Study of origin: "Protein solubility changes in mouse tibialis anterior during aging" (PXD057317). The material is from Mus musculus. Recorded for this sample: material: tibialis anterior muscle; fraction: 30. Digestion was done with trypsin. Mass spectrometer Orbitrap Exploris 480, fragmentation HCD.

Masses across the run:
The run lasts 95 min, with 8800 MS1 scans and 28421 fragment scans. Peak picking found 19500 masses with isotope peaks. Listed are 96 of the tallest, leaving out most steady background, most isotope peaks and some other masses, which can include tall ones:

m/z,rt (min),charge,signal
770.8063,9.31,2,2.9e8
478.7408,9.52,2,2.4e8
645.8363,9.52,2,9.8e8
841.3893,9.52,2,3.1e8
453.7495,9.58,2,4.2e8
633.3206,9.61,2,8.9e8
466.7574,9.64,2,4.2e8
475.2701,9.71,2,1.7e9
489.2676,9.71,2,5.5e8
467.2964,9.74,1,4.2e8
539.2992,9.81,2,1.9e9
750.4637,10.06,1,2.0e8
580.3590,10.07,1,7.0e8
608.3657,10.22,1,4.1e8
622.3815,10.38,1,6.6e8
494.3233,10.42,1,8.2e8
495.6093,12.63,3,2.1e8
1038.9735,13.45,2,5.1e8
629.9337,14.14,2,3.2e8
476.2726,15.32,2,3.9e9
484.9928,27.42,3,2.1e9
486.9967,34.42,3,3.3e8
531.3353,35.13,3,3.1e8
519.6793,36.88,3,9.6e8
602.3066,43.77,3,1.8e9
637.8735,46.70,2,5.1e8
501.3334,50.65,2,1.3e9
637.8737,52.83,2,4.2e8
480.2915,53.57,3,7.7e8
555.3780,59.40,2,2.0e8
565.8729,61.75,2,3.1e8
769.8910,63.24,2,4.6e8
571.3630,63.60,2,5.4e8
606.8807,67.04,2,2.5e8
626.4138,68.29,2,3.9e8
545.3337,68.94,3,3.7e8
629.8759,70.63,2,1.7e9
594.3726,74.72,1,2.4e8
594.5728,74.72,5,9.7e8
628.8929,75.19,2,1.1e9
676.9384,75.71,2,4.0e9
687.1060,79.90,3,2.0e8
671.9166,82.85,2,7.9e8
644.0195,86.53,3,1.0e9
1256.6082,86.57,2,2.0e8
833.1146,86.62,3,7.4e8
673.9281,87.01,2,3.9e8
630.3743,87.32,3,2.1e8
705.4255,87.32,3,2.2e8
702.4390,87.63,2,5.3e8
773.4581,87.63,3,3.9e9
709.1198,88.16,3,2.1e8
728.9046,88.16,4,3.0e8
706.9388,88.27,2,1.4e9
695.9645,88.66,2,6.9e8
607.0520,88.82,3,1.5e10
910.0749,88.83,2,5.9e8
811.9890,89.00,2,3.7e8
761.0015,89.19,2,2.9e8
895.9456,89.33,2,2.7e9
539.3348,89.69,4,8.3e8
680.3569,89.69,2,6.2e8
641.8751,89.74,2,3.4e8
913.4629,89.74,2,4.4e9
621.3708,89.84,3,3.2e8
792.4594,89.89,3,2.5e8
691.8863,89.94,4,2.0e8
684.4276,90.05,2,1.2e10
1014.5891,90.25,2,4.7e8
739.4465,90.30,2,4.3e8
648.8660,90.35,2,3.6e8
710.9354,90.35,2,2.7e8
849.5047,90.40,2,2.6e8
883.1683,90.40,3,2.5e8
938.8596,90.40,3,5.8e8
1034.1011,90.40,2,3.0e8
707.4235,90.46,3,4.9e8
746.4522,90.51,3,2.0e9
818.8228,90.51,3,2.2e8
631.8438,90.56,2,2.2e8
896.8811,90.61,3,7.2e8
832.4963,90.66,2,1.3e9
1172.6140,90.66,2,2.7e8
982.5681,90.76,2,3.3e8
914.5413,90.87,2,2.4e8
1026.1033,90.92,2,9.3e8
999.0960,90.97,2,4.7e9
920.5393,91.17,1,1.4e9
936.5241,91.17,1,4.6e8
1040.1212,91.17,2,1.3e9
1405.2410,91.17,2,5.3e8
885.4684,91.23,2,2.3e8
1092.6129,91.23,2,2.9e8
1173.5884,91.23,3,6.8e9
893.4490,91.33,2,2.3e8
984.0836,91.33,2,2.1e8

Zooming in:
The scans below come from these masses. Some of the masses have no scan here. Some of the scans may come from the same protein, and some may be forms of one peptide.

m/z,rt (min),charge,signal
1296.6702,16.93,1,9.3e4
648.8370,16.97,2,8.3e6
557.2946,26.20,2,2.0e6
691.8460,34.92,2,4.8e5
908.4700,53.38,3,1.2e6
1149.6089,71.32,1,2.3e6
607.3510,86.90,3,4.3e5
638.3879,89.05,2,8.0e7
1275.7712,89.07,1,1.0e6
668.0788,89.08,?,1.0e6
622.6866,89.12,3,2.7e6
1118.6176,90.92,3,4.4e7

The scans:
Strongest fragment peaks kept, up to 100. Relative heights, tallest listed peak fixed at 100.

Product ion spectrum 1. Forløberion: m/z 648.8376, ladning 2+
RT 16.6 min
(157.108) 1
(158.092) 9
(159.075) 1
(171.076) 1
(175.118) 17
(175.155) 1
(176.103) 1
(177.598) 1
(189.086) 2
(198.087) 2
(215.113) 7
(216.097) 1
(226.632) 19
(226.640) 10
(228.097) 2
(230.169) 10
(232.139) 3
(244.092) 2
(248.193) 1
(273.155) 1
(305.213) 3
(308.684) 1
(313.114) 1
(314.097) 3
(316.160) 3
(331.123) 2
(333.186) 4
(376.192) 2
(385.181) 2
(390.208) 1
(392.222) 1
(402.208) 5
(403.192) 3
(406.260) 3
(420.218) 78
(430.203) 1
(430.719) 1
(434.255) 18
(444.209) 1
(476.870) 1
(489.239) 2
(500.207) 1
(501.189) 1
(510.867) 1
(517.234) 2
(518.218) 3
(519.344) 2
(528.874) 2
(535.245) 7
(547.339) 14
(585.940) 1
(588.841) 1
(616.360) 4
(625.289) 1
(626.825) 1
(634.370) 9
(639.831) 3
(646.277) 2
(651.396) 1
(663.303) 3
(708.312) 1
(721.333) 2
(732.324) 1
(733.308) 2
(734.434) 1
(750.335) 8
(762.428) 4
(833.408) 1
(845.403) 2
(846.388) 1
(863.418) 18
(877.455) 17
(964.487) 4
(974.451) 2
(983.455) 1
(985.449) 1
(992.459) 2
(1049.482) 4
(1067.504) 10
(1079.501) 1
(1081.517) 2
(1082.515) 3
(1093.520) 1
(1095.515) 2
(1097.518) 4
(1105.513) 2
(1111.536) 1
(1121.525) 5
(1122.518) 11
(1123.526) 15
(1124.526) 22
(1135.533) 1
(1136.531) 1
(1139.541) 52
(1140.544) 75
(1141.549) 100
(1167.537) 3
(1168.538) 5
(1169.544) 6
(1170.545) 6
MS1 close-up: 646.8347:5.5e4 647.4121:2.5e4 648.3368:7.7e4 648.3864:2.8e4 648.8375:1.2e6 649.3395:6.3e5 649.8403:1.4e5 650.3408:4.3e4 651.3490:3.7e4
Interpreted peaks:
mz,ion
175.12,y1 +R
232.14,y2 +G
333.19,y3 +T
420.22,y4 +S
535.25,y5 +D
663.30,y6 +Q
750.34,y7 +S
863.42,y8 +L
434.26,b1 +(+304.21)-E
547.34,b2 +L
634.37,b3 +S
762.43,b4 +Q
877.46,b5 +D
964.49,b6 +S
157.11,y1-H2O
158.09,y1-NH3
215.11,y2-NH3
316.16,y3-NH3
402.21,y4-H2O
403.19,y4-NH3
517.23,y5-H2O
518.22,y5-NH3
646.28,y6-NH3
732.32,y7-H2O
733.31,y7-NH3
845.40,y8-H2O
846.39,y8-NH3
616.36,b3-H2O
406.26,a1
519.34,a2
734.43,a4
639.83,p-H2O++
313.11,internal-SQD-H2O
331.12,internal-SQD
444.21,internal-LSQD
305.21,whole tag
Likeliest peptide: (+304.21)-ELSQDSTGR
Estimated probability: 99%
Other contenders: none
Source protein: Spermine synthase (Sms, P97355)

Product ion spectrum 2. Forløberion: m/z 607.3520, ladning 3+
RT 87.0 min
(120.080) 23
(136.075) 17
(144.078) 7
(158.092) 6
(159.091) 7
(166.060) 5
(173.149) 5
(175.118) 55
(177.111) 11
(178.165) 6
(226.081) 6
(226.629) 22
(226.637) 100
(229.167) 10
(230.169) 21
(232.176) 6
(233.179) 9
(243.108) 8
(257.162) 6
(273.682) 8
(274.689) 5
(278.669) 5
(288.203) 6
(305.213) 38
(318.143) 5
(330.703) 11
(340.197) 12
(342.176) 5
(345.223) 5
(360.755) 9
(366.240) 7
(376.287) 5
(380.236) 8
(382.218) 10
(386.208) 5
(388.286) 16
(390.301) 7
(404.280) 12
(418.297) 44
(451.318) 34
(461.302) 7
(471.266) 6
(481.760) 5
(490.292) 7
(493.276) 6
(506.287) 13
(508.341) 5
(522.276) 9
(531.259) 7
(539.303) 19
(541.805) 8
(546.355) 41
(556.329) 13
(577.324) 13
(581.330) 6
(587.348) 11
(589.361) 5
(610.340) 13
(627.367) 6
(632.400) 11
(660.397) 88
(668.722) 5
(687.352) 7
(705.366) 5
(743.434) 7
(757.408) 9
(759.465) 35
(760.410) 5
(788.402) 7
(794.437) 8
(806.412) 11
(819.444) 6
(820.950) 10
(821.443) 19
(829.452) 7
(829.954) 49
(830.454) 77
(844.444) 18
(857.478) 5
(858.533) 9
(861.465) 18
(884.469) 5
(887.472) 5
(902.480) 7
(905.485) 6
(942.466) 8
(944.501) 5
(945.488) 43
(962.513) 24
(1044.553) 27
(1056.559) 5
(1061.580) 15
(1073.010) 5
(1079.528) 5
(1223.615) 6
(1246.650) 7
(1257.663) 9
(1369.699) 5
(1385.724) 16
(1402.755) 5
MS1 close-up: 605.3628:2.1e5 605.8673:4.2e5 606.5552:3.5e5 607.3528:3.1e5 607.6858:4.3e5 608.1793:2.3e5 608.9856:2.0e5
Interpreted peaks:
mz,ion
175.12,y1 +R
556.33,y4 +PQR
278.67,y4++
627.37,y5 +A
861.47,y7 +SF
962.51,y8 +T
481.76,y8++
1061.58,y9 +V
1402.76,y12 +QNV
418.30,b1 +(+304.21)-I
546.36,b2 +Q
660.40,b3 +N
759.47,b4 +V
858.53,b5 +V
158.09,y1-NH3
539.30,y4-NH3
610.34,y5-NH3
757.41,y6-NH3
844.44,y7-NH3
944.50,y8-H2O
945.49,y8-NH3
1044.55,y9-NH3
1257.66,y11-NH3
1385.72,y12-NH3
390.30,a1
632.40,a3
243.11,internal-QN
342.18,internal-QNV
382.22,internal-PQR
120.08,imm F
305.21,whole tag
Likeliest peptide: (+304.21)-IQNVVTSFAPQRR
Estimated probability: 99%
Other contenders: none
Source protein: Laminin subunit beta-2 (Lamb2, Q61292)

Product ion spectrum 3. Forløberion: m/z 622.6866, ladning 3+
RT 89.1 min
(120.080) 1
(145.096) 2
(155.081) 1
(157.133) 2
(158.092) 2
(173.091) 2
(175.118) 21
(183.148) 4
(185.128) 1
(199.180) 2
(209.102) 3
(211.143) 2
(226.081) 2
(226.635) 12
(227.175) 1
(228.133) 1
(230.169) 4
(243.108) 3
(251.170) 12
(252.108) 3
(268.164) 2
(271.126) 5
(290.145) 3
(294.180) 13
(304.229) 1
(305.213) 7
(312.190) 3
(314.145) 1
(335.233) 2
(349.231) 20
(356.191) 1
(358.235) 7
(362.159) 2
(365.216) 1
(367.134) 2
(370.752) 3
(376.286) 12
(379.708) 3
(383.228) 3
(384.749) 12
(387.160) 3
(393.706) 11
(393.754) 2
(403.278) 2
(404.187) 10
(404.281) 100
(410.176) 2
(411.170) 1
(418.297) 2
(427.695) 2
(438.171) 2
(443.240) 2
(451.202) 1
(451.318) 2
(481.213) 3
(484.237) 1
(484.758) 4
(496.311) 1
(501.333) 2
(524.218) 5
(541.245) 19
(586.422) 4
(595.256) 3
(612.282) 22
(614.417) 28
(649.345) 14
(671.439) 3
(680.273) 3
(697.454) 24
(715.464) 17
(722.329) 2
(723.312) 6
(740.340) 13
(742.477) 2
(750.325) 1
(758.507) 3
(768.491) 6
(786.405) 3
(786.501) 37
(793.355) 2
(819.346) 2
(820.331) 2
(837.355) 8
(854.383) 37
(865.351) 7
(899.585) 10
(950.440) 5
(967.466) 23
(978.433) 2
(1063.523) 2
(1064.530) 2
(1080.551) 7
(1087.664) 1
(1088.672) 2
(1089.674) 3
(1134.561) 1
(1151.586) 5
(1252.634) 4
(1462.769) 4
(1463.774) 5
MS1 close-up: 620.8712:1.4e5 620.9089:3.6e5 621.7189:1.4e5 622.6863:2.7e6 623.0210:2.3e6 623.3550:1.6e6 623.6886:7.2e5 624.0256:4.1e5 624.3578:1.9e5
Interpreted peaks:
mz,ion
175.12,y1 +R
290.15,y2 +D
404.19,y3 +N
541.25,y4 +H
271.13,y4++
612.28,y5 +A
740.34,y6 +Q
854.38,y7 +N
427.70,y7++
967.47,y8 +L
484.24,y8++
1080.55,y9 +L
1151.59,y10 +A
1252.63,y11 +T
1462.77,y13 +PL
404.28,b1 +(+304.21)-V
501.33,b2 +P
614.42,b3 +L
715.46,b4 +T
786.50,b5 +A
899.59,b6 +L
158.09,y1-NH3
387.16,y3-NH3
524.22,y4-NH3
595.26,y5-NH3
722.33,y6-H2O
723.31,y6-NH3
362.16,y6-NH3++
837.36,y7-NH3
950.44,y8-NH3
1063.52,y9-NH3
1134.56,y10-NH3
697.45,b4-H2O
768.49,b5-H2O
376.29,a1
586.42,a3
758.51,a5
145.10,internal-TA-CO
155.08,internal-TA-H2O
157.13,internal-AL-CO
173.09,internal-TA
183.15,internal-PL-CO
185.13,internal-AL
199.18,internal-LL-CO
209.10,internal-AH
211.14,internal-PL
227.18,internal-LL
228.13,internal-LN
243.11,internal-NQ
252.11,internal-HN
294.18,internal-PLT-H2O
312.19,internal-PLT
314.15,internal-NQA
356.19,internal-LNQ
367.13,internal-HND
383.23,internal-PLTA
438.17,internal-AHND
451.20,internal-NQAH
496.31,internal-PLTAL
305.21,whole tag
1064.53,y9-NH3 13C
1463.77,y13 13C
Likeliest peptide: (+304.21)-VPLTALLNQAHNDR
Estimated probability: 99%
Other contenders: none
Source protein: TRIO and F-actin-binding protein (Triobp, Q99KW3)

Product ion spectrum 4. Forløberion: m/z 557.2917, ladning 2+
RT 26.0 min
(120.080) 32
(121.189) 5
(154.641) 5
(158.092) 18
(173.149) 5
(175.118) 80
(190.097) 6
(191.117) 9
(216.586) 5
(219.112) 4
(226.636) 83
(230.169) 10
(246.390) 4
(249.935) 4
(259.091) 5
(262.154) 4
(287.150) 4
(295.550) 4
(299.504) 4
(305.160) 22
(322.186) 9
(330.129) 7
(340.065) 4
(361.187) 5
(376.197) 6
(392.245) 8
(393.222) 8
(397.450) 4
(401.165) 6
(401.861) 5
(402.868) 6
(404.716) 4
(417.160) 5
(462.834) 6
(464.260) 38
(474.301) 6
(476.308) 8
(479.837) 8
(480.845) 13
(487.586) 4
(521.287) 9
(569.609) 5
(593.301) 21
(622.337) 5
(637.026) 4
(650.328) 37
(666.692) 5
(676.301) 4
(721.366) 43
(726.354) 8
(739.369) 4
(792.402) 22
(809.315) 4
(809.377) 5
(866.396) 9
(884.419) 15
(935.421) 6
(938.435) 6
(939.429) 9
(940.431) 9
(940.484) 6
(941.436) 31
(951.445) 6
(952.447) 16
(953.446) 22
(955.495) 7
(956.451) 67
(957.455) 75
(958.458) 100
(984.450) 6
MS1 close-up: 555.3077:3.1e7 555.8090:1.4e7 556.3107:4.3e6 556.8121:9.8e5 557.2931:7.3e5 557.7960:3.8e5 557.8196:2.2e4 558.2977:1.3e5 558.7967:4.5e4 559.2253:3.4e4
Interpreted peaks:
mz,ion
175.12,y1 +R
322.19,y2 +F
393.22,y3 +A
464.26,y4 +A
593.30,y5 +E
392.25,b1 +(+304.21)-S
521.29,b2 +E
650.33,b3 +E
721.37,b4 +A
792.40,b5 +A
158.09,y1-NH3
305.16,y2-NH3
376.20,y3-NH3
622.34,a3
330.13,internal-EEA
401.17,internal-EEAA
120.08,imm F
Likeliest peptide: (+304.21)-SEEAAFR
Estimated probability: 90%
Other contenders: none
Source protein: Alpha-protein kinase 3 (Alpk3, Q924C5)

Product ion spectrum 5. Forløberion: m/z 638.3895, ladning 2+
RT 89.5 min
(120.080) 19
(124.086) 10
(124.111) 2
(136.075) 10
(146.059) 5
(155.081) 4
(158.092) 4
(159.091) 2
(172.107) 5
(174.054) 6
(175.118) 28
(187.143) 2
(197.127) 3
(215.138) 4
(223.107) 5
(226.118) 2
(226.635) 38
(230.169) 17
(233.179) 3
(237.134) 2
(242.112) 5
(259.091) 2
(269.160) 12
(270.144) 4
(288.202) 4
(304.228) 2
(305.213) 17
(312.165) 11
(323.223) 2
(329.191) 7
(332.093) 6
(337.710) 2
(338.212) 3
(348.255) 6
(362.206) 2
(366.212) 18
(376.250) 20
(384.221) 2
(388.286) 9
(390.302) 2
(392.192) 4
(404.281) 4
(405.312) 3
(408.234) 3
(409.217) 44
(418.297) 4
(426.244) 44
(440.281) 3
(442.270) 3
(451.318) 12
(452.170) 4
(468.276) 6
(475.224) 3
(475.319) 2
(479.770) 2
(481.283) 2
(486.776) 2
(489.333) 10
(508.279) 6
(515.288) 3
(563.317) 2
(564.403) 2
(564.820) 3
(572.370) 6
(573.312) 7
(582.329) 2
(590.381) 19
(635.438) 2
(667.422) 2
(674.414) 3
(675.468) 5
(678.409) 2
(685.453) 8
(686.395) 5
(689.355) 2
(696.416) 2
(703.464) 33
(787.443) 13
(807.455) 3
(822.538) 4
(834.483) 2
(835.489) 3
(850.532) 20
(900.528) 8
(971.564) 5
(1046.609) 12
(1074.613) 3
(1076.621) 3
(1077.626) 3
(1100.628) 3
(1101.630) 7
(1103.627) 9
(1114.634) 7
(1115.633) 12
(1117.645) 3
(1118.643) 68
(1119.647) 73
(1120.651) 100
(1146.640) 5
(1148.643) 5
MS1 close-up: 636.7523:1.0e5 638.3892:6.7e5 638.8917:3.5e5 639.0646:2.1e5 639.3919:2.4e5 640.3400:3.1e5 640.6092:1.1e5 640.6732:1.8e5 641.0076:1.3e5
Interpreted peaks:
mz,ion
175.12,y1 +R
329.19,y3 +PG
426.24,y4 +P
573.31,y5 +F
686.40,y6 +L
787.44,y7 +T
900.53,y8 +I
376.25,b1 +(+304.21)-A
489.33,b2 +I
590.38,b3 +T
703.46,b4 +L
850.53,b5 +F
158.09,y1-NH3
312.17,y3-NH3
408.23,y4-H2O
409.22,y4-NH3
572.37,b3-H2O
685.45,b4-H2O
348.26,a1
675.47,a4
822.54,a5
362.21,internal-TLF
120.08,imm F
305.21,whole tag
Likeliest peptide: (+304.21)-AITLFPPGR
Estimated probability: 99%
Other contenders: none
Source protein: Ryanodine receptor 1 (Ryr1, E9PZQ0)

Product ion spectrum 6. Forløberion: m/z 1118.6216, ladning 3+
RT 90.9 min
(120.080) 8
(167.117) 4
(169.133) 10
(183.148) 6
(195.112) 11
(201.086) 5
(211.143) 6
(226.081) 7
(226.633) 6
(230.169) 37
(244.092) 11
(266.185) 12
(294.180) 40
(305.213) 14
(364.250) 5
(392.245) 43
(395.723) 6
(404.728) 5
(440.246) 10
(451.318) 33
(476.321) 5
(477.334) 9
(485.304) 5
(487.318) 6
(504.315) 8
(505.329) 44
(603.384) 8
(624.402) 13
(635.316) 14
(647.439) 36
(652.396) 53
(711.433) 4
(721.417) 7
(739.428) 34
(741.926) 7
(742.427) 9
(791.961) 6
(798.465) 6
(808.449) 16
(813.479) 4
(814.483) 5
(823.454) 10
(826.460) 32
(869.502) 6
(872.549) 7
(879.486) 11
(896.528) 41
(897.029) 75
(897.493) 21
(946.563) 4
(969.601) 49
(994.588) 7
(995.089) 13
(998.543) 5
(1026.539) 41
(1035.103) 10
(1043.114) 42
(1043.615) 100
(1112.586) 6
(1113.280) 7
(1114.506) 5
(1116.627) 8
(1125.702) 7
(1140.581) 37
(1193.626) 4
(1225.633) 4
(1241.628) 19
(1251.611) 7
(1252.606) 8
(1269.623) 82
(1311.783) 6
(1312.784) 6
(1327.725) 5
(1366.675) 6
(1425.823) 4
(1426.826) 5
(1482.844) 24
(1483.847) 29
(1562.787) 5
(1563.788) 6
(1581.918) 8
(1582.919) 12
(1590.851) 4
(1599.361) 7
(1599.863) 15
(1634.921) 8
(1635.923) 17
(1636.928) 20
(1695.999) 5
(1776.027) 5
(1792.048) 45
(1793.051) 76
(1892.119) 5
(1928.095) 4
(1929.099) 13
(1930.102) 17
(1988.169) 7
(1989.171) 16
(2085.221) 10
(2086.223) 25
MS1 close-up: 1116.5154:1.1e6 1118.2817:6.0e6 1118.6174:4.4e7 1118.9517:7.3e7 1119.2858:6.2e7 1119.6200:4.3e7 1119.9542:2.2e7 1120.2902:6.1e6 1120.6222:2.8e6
Interpreted peaks:
mz,ion
451.32,y1 +K(+304.21)
647.44,y3 +PV
872.55,y5 +PQ
969.60,y6 +P
485.30,y6++
1125.70,y7 +R
1311.78,y8 +W
1425.82,y9 +N
1482.84,y10 +G
741.93,y10++
1581.92,y11 +V
1792.05,y13 +PL
896.53,y13++
1988.17,y15 +PV
994.59,y15++
2085.22,y16 +P
1043.11,y16++
392.25,b1 +(+304.21)-S
505.33,b2 +L
652.40,b3 +F
739.43,b4 +S
826.46,b5 +S
897.49,b6 +A
1026.54,b7 +E
1140.58,b8 +N
1269.62,b9 +E
1366.68,b10 +P
1562.79,b12 +PV
487.32,b2-H2O
721.42,b4-H2O
808.45,b5-H2O
879.49,b6-H2O
1251.61,b9-H2O
1252.61,b9-NH3
364.25,a1
477.33,a2
624.40,a3
711.43,a4
798.47,a5
869.50,a6
998.54,a7
1112.59,a8
1241.63,a9
167.12,internal-PP-CO
183.15,internal-PL-CO
195.11,internal-PP
201.09,internal-AE
211.14,internal-PL
226.08,internal-EN-H2O
244.09,internal-EN
294.18,internal-PPV
504.32,internal-PPVPL
603.38,internal-PPVPLV
120.08,imm F
305.21,whole tag
742.43,y10++ 13C
897.03,y13++ 13C
995.09,y15++ 13C
1043.62,y16++ 13C
1312.78,y8 13C
1426.83,y9 13C
1483.85,y10 13C
1563.79,b12 13C
1582.92,y11 13C
1793.05,y13 13C
Likeliest peptide: (+304.21)-SLFSSAENEPPVPLVGNWRPPQPVK(+304.21)
Estimated probability: 99%
Other contenders: none
Source protein: Carbonic anhydrase 3 (Ca3, P16015)

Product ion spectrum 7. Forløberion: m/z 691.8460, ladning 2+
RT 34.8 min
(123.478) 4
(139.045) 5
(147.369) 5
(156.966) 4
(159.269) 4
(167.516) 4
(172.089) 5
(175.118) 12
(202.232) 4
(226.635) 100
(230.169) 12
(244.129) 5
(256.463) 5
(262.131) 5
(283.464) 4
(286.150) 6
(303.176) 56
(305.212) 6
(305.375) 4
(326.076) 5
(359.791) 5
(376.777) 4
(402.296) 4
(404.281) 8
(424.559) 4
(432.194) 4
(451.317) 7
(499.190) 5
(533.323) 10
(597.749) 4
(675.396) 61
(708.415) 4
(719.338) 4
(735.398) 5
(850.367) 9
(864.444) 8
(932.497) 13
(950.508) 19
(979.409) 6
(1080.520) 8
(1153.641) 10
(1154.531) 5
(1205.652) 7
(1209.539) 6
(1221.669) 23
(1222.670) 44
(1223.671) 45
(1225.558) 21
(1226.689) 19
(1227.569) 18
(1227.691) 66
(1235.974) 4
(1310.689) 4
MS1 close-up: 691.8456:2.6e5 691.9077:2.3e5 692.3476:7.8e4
Interpreted peaks:
mz,ion
175.12,y1 +R
303.18,y2 +Q
850.37,y7
979.41,y8 +E
404.28,b1 +(+304.21)-V
533.32,b2 +E
735.40,b4 +MA
864.44,b5 +E
1080.52,b7 +TD
286.15,y2-NH3
305.21,whole tag
Likeliest peptide: (+304.21)-VEMAETDQR
Estimated probability: 99%
Other contenders: none
Source protein: Ubiquitin carboxyl-terminal hydrolase 47 (Usp47, A0A1L1SV73)

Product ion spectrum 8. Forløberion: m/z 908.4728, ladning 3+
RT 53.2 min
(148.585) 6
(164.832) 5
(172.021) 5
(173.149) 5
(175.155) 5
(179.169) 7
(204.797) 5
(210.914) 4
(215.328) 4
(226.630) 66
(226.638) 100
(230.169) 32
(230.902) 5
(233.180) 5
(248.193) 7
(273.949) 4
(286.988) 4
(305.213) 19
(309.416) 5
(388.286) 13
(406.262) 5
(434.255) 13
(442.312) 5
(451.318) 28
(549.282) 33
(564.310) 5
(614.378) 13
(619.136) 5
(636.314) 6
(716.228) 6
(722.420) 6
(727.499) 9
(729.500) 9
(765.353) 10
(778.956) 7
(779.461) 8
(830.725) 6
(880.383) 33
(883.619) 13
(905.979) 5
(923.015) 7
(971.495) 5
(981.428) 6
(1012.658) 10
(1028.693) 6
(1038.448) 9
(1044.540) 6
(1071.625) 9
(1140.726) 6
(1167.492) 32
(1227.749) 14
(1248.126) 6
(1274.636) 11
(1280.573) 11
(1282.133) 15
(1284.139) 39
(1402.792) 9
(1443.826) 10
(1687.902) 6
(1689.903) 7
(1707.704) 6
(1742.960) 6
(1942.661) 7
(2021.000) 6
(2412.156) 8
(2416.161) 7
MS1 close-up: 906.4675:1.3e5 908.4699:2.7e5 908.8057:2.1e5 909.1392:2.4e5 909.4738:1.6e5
Interpreted peaks:
mz,ion
451.32,y1 +K(+304.21)
883.62,y2 +K(+304.21)
442.31,y2++
1012.66,y3 +E
1140.73,y4 +Q
1227.75,y5 +S
614.38,y5++
1443.83,y7 +SE
722.42,y7++
778.96,y8++ +L
1742.96,y10 +GE
1044.54,y13++ +EDT
434.26,b1 +(+304.21)-E
549.28,b2 +D
636.31,b3 +S
765.35,b4 +E
880.38,b5 +D
981.43,b6 +T
1038.45,b7 +G
1167.49,b8 +E
1280.57,b9 +L
406.26,a1
305.21,whole tag
779.46,y8++ 13C
Likeliest peptide: (+304.21)-EDSEDTGELSESQEK(+304.21)K(+304.21)
Estimated probability: 99%
Other contenders: none
Source protein: SH3 domain-binding glutamic acid-rich protein (Sh3bgr, Q9WUZ7)

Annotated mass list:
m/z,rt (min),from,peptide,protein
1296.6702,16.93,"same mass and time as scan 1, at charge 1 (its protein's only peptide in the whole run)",(+304.21)-ELSQDSTGR,Sms (rests on one peptide)
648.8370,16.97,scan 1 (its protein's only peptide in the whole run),(+304.21)-ELSQDSTGR,Sms (rests on one peptide)
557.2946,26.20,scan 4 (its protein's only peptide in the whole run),(+304.21)-SEEAAFR,Alpk3 (rests on one peptide)
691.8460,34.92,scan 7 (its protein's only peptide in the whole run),(+304.21)-VEMAETDQR,Usp47 (rests on one peptide)
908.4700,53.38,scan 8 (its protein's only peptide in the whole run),(+304.21)-EDSEDTGELSESQEK(+304.21)K(+304.21),Sh3bgr (rests on one peptide)
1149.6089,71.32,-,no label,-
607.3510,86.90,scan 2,(+304.21)-IQNVVTSFAPQRR,Lamb2
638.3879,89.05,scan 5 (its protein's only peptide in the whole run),(+304.21)-AITLFPPGR,Ryr1 (rests on one peptide)
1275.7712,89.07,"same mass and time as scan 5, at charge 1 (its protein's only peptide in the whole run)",(+304.21)-AITLFPPGR,Ryr1 (rests on one peptide)
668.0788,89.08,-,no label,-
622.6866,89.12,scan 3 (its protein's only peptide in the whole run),(+304.21)-VPLTALLNQAHNDR,Triobp (rests on one peptide)
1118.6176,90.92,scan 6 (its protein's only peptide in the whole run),(+304.21)-SLFSSAENEPPVPLVGNWRPPQPVK(+304.21),Ca3 (rests on one peptide)